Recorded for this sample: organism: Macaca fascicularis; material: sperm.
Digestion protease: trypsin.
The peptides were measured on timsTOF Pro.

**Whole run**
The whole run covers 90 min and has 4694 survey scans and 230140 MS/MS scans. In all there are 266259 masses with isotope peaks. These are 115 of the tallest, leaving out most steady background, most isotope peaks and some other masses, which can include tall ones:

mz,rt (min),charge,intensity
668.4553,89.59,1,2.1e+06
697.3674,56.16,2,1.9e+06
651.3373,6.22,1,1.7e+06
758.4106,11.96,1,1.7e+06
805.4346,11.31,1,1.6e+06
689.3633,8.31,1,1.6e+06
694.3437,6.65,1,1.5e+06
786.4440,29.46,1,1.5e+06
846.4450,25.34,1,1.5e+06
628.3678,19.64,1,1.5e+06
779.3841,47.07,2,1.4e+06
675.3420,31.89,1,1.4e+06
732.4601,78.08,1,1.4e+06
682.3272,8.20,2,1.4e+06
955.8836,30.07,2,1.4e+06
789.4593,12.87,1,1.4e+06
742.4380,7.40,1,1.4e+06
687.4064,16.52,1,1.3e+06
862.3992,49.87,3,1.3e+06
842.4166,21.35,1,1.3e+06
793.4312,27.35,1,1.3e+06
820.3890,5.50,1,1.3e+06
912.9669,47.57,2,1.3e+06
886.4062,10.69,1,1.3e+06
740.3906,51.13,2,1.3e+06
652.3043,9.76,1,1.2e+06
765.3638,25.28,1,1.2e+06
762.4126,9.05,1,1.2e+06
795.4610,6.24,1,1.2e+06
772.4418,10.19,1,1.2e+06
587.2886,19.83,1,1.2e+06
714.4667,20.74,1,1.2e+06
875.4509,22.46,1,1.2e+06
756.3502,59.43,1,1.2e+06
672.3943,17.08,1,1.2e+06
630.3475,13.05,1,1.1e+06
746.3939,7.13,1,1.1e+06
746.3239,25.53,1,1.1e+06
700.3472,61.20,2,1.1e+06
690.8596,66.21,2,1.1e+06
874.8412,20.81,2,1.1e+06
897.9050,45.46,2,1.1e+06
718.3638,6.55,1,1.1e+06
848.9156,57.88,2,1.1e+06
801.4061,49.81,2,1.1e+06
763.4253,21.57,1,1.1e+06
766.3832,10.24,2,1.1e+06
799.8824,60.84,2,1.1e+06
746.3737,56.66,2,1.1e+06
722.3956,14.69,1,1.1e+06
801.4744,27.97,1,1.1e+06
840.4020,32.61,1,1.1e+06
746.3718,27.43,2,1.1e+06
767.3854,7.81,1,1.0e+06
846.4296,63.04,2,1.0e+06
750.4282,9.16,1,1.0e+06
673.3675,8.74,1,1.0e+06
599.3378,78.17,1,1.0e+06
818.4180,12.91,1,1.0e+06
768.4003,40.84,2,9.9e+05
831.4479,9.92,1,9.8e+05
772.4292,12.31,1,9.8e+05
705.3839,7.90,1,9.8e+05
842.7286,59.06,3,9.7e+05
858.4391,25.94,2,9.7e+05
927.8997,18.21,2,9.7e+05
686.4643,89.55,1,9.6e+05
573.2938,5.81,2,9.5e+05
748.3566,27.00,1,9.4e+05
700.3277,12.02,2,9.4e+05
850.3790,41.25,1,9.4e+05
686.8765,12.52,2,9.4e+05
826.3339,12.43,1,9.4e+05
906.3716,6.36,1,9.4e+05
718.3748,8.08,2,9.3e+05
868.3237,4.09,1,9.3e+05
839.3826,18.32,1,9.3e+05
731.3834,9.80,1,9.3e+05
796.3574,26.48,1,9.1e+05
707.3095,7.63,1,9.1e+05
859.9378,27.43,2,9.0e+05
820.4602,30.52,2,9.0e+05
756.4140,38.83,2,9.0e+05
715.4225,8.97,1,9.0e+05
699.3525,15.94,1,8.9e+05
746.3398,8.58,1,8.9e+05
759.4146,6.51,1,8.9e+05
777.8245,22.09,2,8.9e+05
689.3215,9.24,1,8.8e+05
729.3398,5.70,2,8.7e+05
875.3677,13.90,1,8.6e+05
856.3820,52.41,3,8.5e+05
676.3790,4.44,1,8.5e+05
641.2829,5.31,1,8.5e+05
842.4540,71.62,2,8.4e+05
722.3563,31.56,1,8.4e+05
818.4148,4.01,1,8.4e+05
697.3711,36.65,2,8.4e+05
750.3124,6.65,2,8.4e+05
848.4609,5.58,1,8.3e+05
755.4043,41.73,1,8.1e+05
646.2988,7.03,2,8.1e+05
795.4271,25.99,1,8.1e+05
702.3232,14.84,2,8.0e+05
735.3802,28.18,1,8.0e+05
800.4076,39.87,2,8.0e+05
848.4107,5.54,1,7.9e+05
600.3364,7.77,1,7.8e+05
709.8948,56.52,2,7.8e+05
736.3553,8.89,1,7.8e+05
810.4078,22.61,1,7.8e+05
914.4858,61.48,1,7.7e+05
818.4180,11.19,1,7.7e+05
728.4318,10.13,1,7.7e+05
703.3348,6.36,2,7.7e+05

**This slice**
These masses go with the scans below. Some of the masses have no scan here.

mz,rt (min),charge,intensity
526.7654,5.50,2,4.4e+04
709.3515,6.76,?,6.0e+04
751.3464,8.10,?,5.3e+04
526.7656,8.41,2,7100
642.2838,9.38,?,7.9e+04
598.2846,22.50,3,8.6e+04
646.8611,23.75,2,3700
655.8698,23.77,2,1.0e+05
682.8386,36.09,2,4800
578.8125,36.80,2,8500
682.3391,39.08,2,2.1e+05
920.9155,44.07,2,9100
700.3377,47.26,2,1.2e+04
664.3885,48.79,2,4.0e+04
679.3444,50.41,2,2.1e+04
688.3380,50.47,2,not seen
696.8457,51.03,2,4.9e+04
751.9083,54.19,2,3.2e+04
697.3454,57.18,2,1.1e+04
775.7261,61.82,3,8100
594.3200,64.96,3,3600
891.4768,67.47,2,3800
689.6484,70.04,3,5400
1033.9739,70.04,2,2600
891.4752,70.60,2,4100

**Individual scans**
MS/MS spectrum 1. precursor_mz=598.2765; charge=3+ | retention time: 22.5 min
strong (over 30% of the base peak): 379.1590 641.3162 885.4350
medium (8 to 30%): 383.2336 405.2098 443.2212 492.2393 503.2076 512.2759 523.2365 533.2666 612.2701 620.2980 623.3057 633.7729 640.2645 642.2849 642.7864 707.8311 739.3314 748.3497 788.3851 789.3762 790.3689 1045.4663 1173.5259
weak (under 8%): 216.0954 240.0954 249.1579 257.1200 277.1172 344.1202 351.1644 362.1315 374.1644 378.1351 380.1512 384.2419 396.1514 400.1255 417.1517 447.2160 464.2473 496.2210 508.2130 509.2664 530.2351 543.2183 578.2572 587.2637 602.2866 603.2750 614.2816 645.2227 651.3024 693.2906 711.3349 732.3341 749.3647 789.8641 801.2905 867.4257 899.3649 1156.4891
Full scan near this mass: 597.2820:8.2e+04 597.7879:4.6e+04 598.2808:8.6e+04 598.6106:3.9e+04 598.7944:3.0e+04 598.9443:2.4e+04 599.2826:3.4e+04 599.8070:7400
Candidate: SQYLQQC[Carbamidomethyl]PFEEHVK [confident]
Peak identities: 383.2336: y3 | 512.2759: y4 | 641.3162: y5 | 788.3851: y6 | 885.4350: y7 | 443.2212: y7++ | 1045.4663: y8 | 523.2365: y8++ | 1173.5259: y9 | 587.2637: y9++ | 707.8311: y11++ | 216.0954: b2 | 379.1590: b3 | 492.2393: b4 | 620.2980: b5 | 748.3497: b6 | 623.3057: y5-H2O | 867.4257: y7-H2O | 1156.4891: y9-NH3 | 578.2572: y9-H2O++ | 642.2849: y10-H2O++ | 642.7864: y10-NH3++ | 362.1315: b3-NH3 | 602.2866: b5-H2O | 603.2750: b5-NH3 | 351.1644: a3 | 464.2473: a4 | 257.1200: int. QQ | 277.1172: int. FE | 374.1644: int. PFE | 405.2098: int. QYL | 417.1517: int. QQC[Carbamidomethyl] | 503.2076: int. PFEE | 530.2351: int. LQQC[Carbamidomethyl] | 533.2666: int. QYLQ | 640.2645: int. PFEEH | 739.3314: int. PFEEHV

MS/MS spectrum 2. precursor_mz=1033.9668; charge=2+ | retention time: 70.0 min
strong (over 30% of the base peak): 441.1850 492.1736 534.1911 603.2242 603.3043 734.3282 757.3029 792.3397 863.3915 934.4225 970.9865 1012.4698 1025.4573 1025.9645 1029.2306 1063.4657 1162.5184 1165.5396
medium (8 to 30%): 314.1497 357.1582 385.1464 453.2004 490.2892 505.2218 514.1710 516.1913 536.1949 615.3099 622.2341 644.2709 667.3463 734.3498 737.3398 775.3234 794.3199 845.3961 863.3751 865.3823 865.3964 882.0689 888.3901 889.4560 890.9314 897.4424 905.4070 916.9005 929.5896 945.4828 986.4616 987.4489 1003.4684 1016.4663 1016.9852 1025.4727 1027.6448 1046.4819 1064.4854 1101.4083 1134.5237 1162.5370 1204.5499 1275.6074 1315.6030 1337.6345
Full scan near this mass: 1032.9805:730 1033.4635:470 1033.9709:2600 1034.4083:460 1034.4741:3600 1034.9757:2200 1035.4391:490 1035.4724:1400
Candidate: EC[Carbamidomethyl]LMSK[Carbamyl]LVEAEMDGAAAAK [tentative]
Peak identities: 603.3043: y7 | 734.3498: y8 | 863.3915: y9 | 934.4225: y10 | 1063.4657: y11 | 1162.5370: y12 | 1275.6074: y13 | 889.4560: y17++ | 534.1911: b4 | 792.3397: b6 | 905.4070: b7 | 1204.5499: b10 | 845.3961: y9-H2O | 385.1464: b3-H2O | 516.1913: b4-H2O | 603.2242: b5-H2O | 775.3234: b6-NH3 | 888.3901: b7-NH3 | 986.4616: b8-H2O | 987.4489: b8-NH3 | 1315.6030: b11-H2O | 916.9005: b17-NH3++ | 1025.4727: precursor-NH3++

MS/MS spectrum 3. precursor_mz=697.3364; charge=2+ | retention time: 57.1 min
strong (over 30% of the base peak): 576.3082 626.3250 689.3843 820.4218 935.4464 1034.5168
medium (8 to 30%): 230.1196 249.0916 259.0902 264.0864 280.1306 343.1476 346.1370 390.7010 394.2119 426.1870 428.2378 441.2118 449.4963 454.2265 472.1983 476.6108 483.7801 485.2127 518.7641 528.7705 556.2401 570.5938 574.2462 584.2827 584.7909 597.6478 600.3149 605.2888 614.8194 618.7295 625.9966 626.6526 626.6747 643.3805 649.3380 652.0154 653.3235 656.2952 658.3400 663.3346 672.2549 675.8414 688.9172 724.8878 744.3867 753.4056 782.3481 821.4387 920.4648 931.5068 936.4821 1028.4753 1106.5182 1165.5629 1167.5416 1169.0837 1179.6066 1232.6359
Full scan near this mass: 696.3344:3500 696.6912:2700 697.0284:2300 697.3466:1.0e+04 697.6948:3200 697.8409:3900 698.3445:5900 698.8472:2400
Candidate: EVMVN[Deamidated]MLNSLSR [confident]
Peak identities: 576.3082: y5 | 689.3843: y6 | 820.4218: y7 | 935.4464: y8 | 1034.5168: y9 | 1165.5629: y10 | 574.2462: b5 | 441.2118: b4-H2O | 556.2401: b5-H2O | 346.1370: int. MVN[Deamidated]

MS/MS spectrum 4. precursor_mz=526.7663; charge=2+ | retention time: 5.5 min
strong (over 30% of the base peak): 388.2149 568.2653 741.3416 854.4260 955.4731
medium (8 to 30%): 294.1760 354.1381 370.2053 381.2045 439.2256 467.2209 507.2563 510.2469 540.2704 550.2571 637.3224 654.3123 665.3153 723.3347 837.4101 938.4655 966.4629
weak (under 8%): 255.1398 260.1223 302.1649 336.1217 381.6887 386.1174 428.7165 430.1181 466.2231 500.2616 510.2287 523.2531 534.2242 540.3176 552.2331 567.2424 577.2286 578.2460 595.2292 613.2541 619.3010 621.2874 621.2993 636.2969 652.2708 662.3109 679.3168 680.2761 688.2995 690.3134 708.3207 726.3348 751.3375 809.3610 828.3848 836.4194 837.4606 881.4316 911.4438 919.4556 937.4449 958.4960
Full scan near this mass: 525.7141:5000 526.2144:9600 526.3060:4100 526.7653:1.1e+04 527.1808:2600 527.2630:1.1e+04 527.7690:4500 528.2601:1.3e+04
Candidate: PTISEHPGSK [confident]
Peak identities: 388.2149: y4 | 654.3123: y6 | 741.3416: y7 | 854.4260: y8 | 955.4731: y9 | 665.3153: b6 | 381.6887: b7++ | 370.2053: y4-H2O | 507.2563: y5-H2O | 636.2969: y6-H2O | 723.3347: y7-H2O | 836.4194: y8-H2O | 294.1760: b3-H2O | 381.2045: b4-H2O | 510.2469: b5-H2O | 637.3224: a6 | 302.1649: int. TIS | 354.1381: int. SEH | 467.2209: int. ISEH

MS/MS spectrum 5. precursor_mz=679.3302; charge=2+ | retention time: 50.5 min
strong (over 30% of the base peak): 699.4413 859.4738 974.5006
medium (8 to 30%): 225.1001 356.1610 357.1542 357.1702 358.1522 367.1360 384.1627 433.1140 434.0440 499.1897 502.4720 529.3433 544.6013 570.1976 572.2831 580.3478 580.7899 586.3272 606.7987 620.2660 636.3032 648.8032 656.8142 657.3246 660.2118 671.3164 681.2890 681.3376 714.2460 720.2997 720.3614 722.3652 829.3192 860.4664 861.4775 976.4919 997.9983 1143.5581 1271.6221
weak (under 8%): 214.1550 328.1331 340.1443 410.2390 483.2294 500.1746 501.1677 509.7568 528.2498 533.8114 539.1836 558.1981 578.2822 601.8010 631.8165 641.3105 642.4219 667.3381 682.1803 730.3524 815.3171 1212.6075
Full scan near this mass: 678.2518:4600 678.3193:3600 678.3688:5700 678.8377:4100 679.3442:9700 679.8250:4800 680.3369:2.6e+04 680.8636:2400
Candidate: NT[Dehydrated]WDC[Carbamidomethyl]GLQILR [fairly confident]
Peak identities: 529.3433: y4 | 642.4219: y5 | 699.4413: y6 | 859.4738: y7 | 974.5006: y8 | 580.7899: y9++ | 384.1627: b3 | 499.1897: b4 | 829.3192: b7 | 1143.5581: y9-NH3 | 572.2831: y9-NH3++ | 367.1360: b3-NH3

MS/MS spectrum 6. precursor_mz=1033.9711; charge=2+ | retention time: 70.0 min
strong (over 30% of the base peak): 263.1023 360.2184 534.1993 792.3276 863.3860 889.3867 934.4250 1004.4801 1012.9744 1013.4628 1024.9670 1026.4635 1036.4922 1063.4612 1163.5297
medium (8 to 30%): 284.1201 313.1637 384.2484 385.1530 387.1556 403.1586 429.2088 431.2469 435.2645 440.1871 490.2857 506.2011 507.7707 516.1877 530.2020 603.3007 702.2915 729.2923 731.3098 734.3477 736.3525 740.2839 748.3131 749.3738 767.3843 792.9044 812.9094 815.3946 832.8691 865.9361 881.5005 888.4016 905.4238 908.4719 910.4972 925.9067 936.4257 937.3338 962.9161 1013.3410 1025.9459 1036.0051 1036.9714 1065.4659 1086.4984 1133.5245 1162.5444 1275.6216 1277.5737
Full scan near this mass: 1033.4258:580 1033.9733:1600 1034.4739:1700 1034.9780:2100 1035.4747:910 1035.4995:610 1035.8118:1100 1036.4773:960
Candidate: EC[Carbamidomethyl]LMSK[Carbamyl]LVEAEMDGAAAAK [fairly confident]
Peak identities: 360.2184: y4 | 603.3007: y7 | 734.3477: y8 | 863.3860: y9 | 934.4250: y10 | 1063.4612: y11 | 1162.5444: y12 | 1275.6216: y13 | 767.3843: y15++ | 403.1586: b3 | 534.1993: b4 | 792.3276: b6 | 905.4238: b7 | 1004.4801: b8 | 1133.5245: b9 | 385.1530: b3-H2O | 516.1877: b4-H2O | 888.4016: b7-NH3 | 1024.9670: precursor-H2O++

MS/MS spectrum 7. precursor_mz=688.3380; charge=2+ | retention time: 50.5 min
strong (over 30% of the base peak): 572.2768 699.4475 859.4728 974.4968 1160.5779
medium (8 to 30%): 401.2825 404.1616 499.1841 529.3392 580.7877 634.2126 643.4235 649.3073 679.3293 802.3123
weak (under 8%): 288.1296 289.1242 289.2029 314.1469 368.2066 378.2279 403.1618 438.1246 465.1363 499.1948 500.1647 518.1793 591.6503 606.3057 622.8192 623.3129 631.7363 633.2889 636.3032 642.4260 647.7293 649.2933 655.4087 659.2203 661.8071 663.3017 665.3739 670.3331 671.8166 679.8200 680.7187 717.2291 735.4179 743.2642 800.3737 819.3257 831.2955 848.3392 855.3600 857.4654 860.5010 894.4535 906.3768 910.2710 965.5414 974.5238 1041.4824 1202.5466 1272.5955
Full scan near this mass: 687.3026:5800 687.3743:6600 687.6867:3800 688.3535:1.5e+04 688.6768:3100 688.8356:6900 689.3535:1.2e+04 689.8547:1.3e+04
Relative to scan 5, this peptide measures about 18.02 Da heavier. Shared peaks include scan 5's y4, y5, y6, y7, y8 and y9++.
Candidate: NTWDC[Carbamidomethyl]GLQILR [confident]
Peak identities: 401.2825: y3 | 529.3392: y4 | 642.4260: y5 | 699.4475: y6 | 859.4728: y7 | 974.4968: y8 | 1160.5779: y9 | 580.7877: y9++ | 572.2768: y9-NH3++ | 499.1948: b4-H2O | 659.2203: b5-H2O | 717.2291: b6-NH3 | 679.3293: precursor-H2O++ | 679.8200: precursor-NH3++ | 288.1296: int. TW

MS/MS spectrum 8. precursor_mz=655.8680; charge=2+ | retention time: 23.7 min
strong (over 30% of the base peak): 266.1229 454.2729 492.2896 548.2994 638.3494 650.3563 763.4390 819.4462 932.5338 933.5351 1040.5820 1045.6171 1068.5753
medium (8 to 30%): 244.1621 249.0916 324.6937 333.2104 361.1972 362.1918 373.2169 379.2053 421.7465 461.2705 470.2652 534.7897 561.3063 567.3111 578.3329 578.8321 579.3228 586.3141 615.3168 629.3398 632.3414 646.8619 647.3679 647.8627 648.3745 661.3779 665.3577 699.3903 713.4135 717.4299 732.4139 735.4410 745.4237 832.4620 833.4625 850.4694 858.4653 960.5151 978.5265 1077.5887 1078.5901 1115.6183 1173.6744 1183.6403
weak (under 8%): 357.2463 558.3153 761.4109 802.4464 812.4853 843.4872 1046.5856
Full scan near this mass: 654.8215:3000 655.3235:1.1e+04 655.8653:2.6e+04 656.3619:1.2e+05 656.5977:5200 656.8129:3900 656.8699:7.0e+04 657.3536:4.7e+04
Candidate: HQILSALSQVSK [confident]
Peak identities: 333.2104: y3 | 461.2705: y4 | 548.2994: y5 | 661.3779: y6 | 732.4139: y7 | 819.4462: y8 | 932.5338: y9 | 1045.6171: y10 | 1173.6744: y11 | 266.1229: b2 | 379.2053: b3 | 492.2896: b4 | 579.3228: b5 | 650.3563: b6 | 763.4390: b7 | 850.4694: b8 | 978.5265: b9 | 1077.5887: b10 | 578.3329: y11-H2O++ | 578.8321: y11-NH3++ | 361.1972: b3-H2O | 561.3063: b5-H2O | 632.3414: b6-H2O | 745.4237: b7-H2O | 373.2169: b7-H2O++ | 832.4620: b8-H2O | 960.5151: b9-H2O | 735.4410: a7 | 646.8619: precursor-H2O++ | 933.5351: y9 iso1 | 1078.5901: b10 iso1

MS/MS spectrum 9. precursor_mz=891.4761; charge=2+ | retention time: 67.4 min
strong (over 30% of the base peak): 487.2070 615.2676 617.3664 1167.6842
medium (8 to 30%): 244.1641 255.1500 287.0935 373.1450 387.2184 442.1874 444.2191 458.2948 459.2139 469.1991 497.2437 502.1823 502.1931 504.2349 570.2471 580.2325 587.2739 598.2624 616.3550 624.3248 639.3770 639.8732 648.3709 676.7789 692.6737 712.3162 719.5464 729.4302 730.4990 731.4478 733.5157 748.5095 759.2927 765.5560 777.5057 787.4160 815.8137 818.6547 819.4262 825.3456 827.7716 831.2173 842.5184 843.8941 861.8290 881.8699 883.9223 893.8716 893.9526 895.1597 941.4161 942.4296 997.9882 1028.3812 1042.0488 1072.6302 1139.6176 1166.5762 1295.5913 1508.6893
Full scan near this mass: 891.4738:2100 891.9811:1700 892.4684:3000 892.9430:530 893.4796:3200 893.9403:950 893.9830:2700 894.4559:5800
Candidate: GN[Deamidated]SGGIQPDLLISLTAPK [leaning]
Peak identities: 244.1641: y2 | 616.3550: y6 | 729.4302: y7 | 842.5184: y8 | 1167.6842: y11 | 648.3709: y12++ | 487.2070: b6 | 615.2676: b7 | 712.3162: b8 | 1166.5762: b12 | 639.3770: y12-H2O++ | 469.1991: b6-H2O | 459.2139: a6 | 587.2739: a7 | 639.8732: y12-H2O++ iso1

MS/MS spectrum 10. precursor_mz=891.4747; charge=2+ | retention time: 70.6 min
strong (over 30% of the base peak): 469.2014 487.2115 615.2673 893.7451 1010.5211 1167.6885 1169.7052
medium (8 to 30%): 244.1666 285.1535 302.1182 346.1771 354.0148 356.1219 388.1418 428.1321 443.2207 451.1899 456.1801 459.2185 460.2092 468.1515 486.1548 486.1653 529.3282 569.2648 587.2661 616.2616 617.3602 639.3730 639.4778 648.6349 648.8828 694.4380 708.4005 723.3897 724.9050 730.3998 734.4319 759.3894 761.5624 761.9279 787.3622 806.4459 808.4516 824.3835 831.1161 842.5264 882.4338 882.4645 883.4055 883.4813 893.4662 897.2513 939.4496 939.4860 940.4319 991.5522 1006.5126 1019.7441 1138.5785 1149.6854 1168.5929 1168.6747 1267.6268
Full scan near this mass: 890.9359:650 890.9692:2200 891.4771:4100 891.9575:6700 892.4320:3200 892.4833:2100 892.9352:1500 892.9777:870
Candidate: GN[Deamidated]SGGIQPDLLISLTAPK [tentative]
Peak identities: 244.1666: y2 | 529.3282: y5 | 842.5264: y8 | 1167.6885: y11 | 487.2115: b6 | 615.2673: b7 | 940.4319: b10 | 1149.6854: y11-H2O | 639.3730: y12-H2O++ | 356.1219: b5-H2O | 469.2014: b6-H2O | 459.2185: a6 | 882.4645: precursor-H2O++

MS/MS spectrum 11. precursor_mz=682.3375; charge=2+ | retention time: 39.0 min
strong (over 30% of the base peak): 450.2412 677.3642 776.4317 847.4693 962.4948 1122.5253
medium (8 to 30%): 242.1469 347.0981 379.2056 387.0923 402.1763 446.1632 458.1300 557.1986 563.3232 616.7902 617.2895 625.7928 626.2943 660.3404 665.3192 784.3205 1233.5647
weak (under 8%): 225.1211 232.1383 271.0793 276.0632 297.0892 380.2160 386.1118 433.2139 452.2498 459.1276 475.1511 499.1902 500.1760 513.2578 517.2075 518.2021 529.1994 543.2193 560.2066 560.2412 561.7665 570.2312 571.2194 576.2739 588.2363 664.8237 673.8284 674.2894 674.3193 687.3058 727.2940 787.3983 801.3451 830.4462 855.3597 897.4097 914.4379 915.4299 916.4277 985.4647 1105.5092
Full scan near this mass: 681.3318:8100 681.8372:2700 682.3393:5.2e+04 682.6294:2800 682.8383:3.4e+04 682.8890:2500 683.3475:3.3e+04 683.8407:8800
Candidate: LQC[Carbamidomethyl]DAVNLAFGR [confident]
Peak identities: 232.1383: y2 | 379.2056: y3 | 450.2412: y4 | 563.3232: y5 | 677.3642: y6 | 776.4317: y7 | 847.4693: y8 | 962.4948: y9 | 1122.5253: y10 | 561.7665: y10++ | 625.7928: y11++ | 242.1469: b2 | 402.1763: b3 | 517.2075: b4 | 588.2363: b5 | 687.3058: b6 | 801.3451: b7 | 914.4379: b8 | 985.4647: b9 | 433.2139: y4-NH3 | 660.3404: y6-NH3 | 830.4462: y8-NH3 | 1105.5092: y10-NH3 | 1233.5647: y11-NH3 | 616.7902: y11-H2O++ | 225.1211: b2-NH3 | 499.1902: b4-H2O | 500.1760: b4-NH3 | 570.2312: b5-H2O | 784.3205: b7-NH3 | 897.4097: b8-NH3 | 560.2412: a5 | 673.8284: precursor-NH3++ | 276.0632: int. C[Carbamidomethyl]D | 347.0981: int. C[Carbamidomethyl]DA | 446.1632: int. C[Carbamidomethyl]DAV | 617.2895: y11-H2O++ iso1 | 626.2943: y11++ iso1

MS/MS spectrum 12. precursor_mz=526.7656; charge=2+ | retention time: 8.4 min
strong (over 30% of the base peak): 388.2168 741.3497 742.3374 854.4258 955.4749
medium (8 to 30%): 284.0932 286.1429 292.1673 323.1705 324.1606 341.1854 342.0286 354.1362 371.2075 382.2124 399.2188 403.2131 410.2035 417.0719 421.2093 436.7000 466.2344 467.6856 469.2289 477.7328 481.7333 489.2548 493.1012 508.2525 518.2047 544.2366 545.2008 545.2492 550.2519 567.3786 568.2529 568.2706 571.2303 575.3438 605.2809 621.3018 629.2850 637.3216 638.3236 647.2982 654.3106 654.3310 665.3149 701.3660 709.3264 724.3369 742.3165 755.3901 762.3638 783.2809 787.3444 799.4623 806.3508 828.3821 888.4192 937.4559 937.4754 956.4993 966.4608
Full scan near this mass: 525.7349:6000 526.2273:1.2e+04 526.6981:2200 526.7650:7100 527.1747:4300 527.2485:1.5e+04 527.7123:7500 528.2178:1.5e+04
The same precursor as scan 4, but 3 min later. The peaks in common include that scan's b6, y4, y6, y7, y8 and y9.
Candidate: PTISEHPGSK [confident]
Peak identities: 388.2168: y4 | 654.3106: y6 | 741.3497: y7 | 854.4258: y8 | 955.4749: y9 | 399.2188: b4 | 665.3149: b6 | 762.3638: b7 | 410.2035: b8++ | 508.2525: y5-NH3 | 937.4754: y9-H2O | 469.2289: y9-H2O++ | 647.2982: b6-H2O | 324.1606: b6-H2O++ | 888.4192: b9-H2O | 637.3216: a6 | 354.1362: int. SEH

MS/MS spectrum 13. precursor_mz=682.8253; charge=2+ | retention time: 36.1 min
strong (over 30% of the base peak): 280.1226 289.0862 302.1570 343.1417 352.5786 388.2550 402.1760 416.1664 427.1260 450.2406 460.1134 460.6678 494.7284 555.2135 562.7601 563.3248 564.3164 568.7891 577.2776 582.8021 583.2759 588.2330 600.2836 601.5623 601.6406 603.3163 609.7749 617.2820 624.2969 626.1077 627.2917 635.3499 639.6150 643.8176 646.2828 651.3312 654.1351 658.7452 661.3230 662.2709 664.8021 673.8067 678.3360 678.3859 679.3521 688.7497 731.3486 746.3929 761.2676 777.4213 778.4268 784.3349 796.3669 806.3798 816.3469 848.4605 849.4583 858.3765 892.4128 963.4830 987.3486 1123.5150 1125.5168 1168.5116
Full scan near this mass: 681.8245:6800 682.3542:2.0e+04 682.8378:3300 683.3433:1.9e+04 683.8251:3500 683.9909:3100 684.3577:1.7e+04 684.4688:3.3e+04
Compared with scan 11, this peptide measures about 0.98 Da heavier. The peaks in common include scan 11's b3, b5, y4 and y5. Moved by the same mass: scan 11's y7 to 777.4213, y8 to 848.4605, y9 to 963.4830, y10 to 1123.5150.
Candidate: LQC[Carbamidomethyl]DAVN[Deamidated]LAFGR [confident]
Peak identities: 450.2406: y4 | 563.3248: y5 | 777.4213: y7 | 848.4605: y8 | 963.4830: y9 | 1123.5150: y10 | 402.1760: b3 | 588.2330: b5 | 661.3230: y6-NH3 | 617.2820: y11-H2O++ | 784.3349: b7-H2O

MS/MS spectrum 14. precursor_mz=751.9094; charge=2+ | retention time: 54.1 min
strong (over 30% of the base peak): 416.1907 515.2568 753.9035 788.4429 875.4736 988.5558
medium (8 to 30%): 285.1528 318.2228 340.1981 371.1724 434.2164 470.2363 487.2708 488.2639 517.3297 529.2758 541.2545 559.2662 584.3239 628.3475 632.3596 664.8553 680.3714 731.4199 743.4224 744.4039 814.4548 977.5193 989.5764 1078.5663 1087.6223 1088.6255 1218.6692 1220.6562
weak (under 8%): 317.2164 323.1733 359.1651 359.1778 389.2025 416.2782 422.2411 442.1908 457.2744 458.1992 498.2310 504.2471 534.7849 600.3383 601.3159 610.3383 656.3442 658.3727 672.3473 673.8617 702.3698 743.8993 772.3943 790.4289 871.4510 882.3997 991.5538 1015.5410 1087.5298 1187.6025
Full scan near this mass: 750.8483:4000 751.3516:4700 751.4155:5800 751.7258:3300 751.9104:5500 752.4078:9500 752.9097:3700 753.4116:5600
Candidate: VGQMVLSGVDTVLGK [confident]
Peak identities: 317.2164: y3 | 416.2782: y4 | 517.3297: y5 | 632.3596: y6 | 731.4199: y7 | 788.4429: y8 | 875.4736: y9 | 988.5558: y10 | 1087.6223: y11 | 1218.6692: y12 | 673.8617: y13++ | 702.3698: y14++ | 285.1528: b3 | 416.1907: b4 | 515.2568: b5 | 628.3475: b6 | 772.3943: b8 | 871.4510: b9 | 1087.5298: b11 | 601.3159: y12-NH3++ | 664.8553: y13-H2O++ | 498.2310: b5-NH3 | 610.3383: b6-H2O | 744.4039: a8 | 1088.6255: y11 iso1

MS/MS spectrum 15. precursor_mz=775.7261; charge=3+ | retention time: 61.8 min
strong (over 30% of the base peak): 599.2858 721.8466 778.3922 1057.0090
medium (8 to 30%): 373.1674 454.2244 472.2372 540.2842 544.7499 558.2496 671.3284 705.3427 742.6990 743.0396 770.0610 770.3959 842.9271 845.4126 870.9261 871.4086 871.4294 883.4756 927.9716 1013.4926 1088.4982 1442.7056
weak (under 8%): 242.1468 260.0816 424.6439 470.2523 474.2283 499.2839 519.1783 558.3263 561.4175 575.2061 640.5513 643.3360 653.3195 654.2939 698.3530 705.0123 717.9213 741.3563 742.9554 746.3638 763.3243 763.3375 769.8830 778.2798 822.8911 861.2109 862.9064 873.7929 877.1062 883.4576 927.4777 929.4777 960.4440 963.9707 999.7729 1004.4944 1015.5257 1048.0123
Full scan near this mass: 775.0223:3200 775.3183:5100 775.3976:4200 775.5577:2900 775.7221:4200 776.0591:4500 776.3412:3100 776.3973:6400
Candidate: VLSGDLGQLPTGVQDFVEHSAR [confident]
Peak identities: 470.2523: y4 | 599.2858: y5 | 698.3530: y6 | 845.4126: y7 | 960.4440: y8 | 1088.4982: y9 | 544.7499: y9++ | 1442.7056: y13 | 721.8466: y13++ | 778.3922: y14++ | 870.9261: y16++ | 927.4777: y17++ | 1013.4926: y19++ | 1057.0090: y20++ | 705.0123: y20+++ | 742.6990: y21+++ | 472.2372: b5 | 770.3959: b8 | 883.4756: b9 | 769.8830: y14-NH3++ | 1004.4944: y19-H2O++ | 1048.0123: y20-H2O++ | 454.2244: b5-H2O | 770.0610: precursor-NH3+++ | 242.1468: int. QL | 373.1674: int. LSGD | 705.3427: y20+++ iso1 | 743.0396: y21+++ iso1 | 871.4294: y16++ iso1 | 927.9716: y17++ iso1

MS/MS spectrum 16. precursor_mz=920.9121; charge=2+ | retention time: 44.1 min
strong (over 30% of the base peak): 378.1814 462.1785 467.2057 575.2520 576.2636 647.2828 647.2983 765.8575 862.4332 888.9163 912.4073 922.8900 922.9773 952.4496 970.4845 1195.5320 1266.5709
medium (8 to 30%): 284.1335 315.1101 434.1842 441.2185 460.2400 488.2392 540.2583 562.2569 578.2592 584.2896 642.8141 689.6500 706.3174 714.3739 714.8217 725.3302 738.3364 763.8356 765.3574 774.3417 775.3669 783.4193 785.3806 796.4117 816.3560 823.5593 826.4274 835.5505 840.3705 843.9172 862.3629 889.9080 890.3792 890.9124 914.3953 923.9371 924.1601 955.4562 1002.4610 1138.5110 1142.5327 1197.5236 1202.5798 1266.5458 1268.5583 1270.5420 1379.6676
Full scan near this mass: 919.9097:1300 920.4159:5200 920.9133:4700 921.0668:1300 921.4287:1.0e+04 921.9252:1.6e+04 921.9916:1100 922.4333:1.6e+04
Candidate: PGC[Carbamidomethyl]FIAGADINM[Oxidation]LSAC[Carbamidomethyl]K [confident]
Peak identities: 378.1814: y3 | 725.3302: y6 | 952.4496: y8 | 1138.5110: y10 | 1195.5320: y11 | 1266.5709: y12 | 1379.6676: y13 | 315.1101: b3 | 462.1785: b4 | 575.2520: b5 | 774.3417: b8 | 1002.4610: b10 | 775.3669: y7-CH4SO | 1202.5798: y12-CH4SO | 434.1842: a4 | 888.9163: precursor-CH4SO++ | 912.4073: precursor-NH3++

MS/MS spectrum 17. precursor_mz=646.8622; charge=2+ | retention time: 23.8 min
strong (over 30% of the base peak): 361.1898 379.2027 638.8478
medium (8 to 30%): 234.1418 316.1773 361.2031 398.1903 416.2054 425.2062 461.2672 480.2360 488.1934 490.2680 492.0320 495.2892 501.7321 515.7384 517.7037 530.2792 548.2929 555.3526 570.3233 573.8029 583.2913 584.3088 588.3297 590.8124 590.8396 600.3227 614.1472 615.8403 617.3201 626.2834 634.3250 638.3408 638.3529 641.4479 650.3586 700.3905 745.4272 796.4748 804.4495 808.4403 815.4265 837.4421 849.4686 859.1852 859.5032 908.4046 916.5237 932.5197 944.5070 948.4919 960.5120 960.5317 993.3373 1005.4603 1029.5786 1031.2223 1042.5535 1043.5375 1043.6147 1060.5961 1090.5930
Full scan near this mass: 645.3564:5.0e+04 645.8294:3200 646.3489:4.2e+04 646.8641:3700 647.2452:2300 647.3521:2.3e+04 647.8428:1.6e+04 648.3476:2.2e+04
Candidate: HQILS[Dehydrated]ALSQVSK [doubtful]; alternatively HQILSALS[Dehydrated]QVSK [doubtful]
Same sequence; the site is what is uncertain.
Peak identities, assuming the first: 234.1418: y2 | 461.2672: y4 | 548.2929: y5 | 379.2027: b3 | 745.4272: b7 | 960.5317: b9 | 573.8029: b11++ | 316.1773: y3-NH3 | 530.2792: y5-H2O | 361.1898: b3-H2O | 815.4265: b8-NH3 | 1042.5535: b10-NH3 | 932.5197: a9 | 638.3529: precursor-NH3++

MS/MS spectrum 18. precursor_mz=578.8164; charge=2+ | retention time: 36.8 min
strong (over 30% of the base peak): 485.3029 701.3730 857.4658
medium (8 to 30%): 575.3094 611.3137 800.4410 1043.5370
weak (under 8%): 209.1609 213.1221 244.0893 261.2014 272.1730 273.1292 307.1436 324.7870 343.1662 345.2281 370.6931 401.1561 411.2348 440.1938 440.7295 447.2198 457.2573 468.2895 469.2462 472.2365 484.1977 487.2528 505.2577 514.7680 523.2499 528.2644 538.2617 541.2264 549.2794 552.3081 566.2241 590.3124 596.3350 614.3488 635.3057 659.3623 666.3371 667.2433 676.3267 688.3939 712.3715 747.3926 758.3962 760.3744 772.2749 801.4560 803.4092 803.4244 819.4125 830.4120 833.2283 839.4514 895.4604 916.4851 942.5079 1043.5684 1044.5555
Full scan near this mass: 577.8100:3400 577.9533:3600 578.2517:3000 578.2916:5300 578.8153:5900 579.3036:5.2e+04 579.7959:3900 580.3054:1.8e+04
Candidate: IWGVSEPQIK [confident]
Peak identities: 485.3029: y4 | 614.3488: y5 | 701.3730: y6 | 800.4410: y7 | 857.4658: y8 | 1043.5370: y9 | 596.3350: y5-H2O | 839.4514: y8-H2O | 272.1730: a2

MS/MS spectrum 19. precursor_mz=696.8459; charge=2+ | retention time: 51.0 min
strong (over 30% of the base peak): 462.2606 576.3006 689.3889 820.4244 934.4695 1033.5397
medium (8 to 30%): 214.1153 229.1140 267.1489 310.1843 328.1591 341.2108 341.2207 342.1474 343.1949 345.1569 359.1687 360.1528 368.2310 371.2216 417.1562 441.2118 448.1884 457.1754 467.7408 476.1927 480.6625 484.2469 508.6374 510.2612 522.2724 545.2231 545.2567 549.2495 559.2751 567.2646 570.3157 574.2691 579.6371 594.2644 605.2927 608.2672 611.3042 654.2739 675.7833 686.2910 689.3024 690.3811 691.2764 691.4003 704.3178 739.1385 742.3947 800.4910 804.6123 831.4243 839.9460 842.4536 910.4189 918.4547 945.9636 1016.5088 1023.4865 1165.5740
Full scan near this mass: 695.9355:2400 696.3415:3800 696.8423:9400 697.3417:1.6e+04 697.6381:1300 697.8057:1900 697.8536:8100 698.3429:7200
Relative to scan 3, this peptide measures about 0.98 Da lighter. Recurring here: that scan's y5, y6 and y7. Moved by the same mass: scan 3's y8 to 934.4695, y9 to 1033.5397.
Candidate: EVMVNMLNSLSR [confident]
Peak identities: 462.2606: y4 | 576.3006: y5 | 689.3889: y6 | 820.4244: y7 | 934.4695: y8 | 467.7408: y8++ | 1033.5397: y9 | 229.1140: b2 | 360.1528: b3 | 704.3178: b6 | 559.2751: y5-NH3 | 1016.5088: y9-NH3 | 574.2691: y10-NH3++ | 342.1474: b3-H2O | 441.2118: b4-H2O | 686.2910: b6-H2O | 214.1153: int. VN | 345.1569: int. MVN | 359.1687: int. NML | 476.1927: int. MVNM

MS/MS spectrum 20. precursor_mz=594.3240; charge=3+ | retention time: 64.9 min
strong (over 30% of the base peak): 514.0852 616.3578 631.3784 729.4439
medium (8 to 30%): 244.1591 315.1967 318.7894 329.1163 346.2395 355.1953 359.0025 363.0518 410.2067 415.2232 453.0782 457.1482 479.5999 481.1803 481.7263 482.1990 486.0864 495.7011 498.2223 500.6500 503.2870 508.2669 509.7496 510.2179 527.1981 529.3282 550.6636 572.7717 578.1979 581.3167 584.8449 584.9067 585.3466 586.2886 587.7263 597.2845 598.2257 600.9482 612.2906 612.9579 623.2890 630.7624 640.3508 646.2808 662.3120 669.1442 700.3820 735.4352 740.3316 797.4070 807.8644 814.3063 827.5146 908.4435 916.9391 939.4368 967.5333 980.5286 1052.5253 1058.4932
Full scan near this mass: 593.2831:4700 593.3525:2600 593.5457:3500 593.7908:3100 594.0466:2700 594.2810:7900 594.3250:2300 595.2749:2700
Candidate: GNSGGIQPDLLISLTAPK [fairly confident]
Peak identities: 244.1591: y2 | 315.1967: y3 | 529.3282: y5 | 616.3578: y6 | 729.4439: y7 | 939.4368: b10 | 1052.5253: b11

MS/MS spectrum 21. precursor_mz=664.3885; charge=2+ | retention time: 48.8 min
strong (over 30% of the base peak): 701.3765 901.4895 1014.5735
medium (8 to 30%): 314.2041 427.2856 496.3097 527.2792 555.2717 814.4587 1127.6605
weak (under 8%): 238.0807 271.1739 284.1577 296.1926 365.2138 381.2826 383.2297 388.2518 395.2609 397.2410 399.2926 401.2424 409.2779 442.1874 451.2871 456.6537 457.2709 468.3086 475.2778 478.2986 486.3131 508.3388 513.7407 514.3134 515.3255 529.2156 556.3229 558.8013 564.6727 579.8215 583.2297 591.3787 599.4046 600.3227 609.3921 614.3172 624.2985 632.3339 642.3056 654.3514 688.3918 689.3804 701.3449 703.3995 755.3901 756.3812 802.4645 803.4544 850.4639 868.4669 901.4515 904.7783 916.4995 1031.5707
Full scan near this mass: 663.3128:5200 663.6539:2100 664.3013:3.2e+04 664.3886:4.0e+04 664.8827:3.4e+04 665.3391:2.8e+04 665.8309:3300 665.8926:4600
Candidate: TVLISLPESGAIK [confident]
Peak identities: 388.2518: y4 | 475.2778: y5 | 701.3765: y7 | 814.4587: y8 | 901.4895: y9 | 1014.5735: y10 | 1127.6605: y11 | 314.2041: b3 | 427.2856: b4 | 514.3134: b5 | 457.2709: y5-H2O | 296.1926: b3-H2O | 409.2779: b4-H2O | 496.3097: b5-H2O | 609.3921: b6-H2O | 399.2926: a4 | 442.1874: int. PESGA | 555.2717: int. PESGAI

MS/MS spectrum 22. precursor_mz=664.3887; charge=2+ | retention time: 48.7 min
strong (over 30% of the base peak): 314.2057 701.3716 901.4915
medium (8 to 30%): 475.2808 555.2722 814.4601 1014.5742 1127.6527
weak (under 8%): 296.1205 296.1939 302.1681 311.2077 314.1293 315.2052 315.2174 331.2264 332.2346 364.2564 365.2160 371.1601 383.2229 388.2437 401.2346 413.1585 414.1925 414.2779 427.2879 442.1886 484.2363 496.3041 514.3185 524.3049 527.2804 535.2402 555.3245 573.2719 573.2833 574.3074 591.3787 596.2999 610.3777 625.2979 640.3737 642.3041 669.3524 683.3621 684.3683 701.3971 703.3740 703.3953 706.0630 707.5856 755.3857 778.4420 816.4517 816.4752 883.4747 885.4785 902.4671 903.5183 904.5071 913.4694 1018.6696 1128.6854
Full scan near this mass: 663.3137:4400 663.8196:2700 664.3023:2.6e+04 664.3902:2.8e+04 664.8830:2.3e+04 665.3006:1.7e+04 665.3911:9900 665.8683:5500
The same precursor as scan 21 and at about the same time. The peaks in common include that scan's b4, b5, y5, y7, y8, y9, y10 and y11.
Candidate: TVLISLPESGAIK [confident]
Peak identities: 475.2808: y5 | 701.3716: y7 | 814.4601: y8 | 901.4915: y9 | 1014.5742: y10 | 1127.6527: y11 | 314.2057: b3 | 427.2879: b4 | 514.3185: b5 | 683.3621: y7-H2O | 883.4747: y9-H2O | 555.3245: y11-H2O++ | 296.1939: b3-H2O | 496.3041: b5-H2O | 296.1205: int. PES-H2O | 314.1293: int. PES | 442.1886: int. PESGA | 555.2722: int. PESGAI

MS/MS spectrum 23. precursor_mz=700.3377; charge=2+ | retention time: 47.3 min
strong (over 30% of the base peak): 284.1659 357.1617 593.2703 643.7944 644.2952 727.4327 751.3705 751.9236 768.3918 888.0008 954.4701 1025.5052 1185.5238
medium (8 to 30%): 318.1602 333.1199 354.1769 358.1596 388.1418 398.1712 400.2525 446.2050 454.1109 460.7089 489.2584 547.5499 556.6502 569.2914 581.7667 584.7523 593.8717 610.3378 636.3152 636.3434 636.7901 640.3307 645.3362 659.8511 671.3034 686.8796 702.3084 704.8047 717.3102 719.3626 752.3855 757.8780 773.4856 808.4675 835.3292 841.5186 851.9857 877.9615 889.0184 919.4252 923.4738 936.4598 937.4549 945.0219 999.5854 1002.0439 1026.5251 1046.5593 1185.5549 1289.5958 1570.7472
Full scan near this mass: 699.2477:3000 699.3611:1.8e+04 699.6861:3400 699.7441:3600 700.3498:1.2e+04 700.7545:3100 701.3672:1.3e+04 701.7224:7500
Candidate: ITC[Carbamidomethyl]AWQNEIHK [confident]
Peak identities: 284.1659: y2 | 640.3307: y5 | 768.3918: y6 | 954.4701: y7 | 1025.5052: y8 | 1185.5238: y9 | 593.2703: y9++ | 643.7944: y10++ | 446.2050: b4 | 751.3705: y6-NH3 | 936.4598: y7-H2O | 584.7523: y9-NH3++ | 333.1199: int. TC[Carbamidomethyl]A | 644.2952: y10++ iso1 | 937.4549: y7-H2O iso1

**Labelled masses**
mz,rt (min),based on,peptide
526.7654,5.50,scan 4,PTISEHPGSK
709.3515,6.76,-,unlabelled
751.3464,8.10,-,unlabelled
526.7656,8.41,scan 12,PTISEHPGSK
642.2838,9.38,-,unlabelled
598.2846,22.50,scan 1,SQYLQQC[Carbamidomethyl]PFEEHVK
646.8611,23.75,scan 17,HQILS[Dehydrated]ALSQVSK (only a guess)
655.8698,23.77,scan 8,HQILSALSQVSK
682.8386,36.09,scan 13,LQC[Carbamidomethyl]DAVN[Deamidated]LAFGR
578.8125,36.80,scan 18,IWGVSEPQIK
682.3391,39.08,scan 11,LQC[Carbamidomethyl]DAVNLAFGR
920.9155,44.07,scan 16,PGC[Carbamidomethyl]FIAGADINM[Oxidation]LSAC[Carbamidomethyl]K
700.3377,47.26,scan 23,ITC[Carbamidomethyl]AWQNEIHK
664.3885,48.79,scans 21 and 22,TVLISLPESGAIK
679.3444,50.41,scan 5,NT[Dehydrated]WDC[Carbamidomethyl]GLQILR
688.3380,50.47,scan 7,NTWDC[Carbamidomethyl]GLQILR
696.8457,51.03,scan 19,EVMVNMLNSLSR
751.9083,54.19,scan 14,VGQMVLSGVDTVLGK
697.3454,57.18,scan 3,EVMVN[Deamidated]MLNSLSR
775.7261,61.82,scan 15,VLSGDLGQLPTGVQDFVEHSAR
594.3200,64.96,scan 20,GNSGGIQPDLLISLTAPK
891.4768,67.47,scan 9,GN[Deamidated]SGGIQPDLLISLTAPK (uncertain)
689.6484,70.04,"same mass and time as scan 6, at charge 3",EC[Carbamidomethyl]LMSK[Carbamyl]LVEAEMDGAAAAK
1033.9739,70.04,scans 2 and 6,EC[Carbamidomethyl]LMSK[Carbamyl]LVEAEMDGAAAAK
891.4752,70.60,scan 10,GN[Deamidated]SGGIQPDLLISLTAPK (uncertain)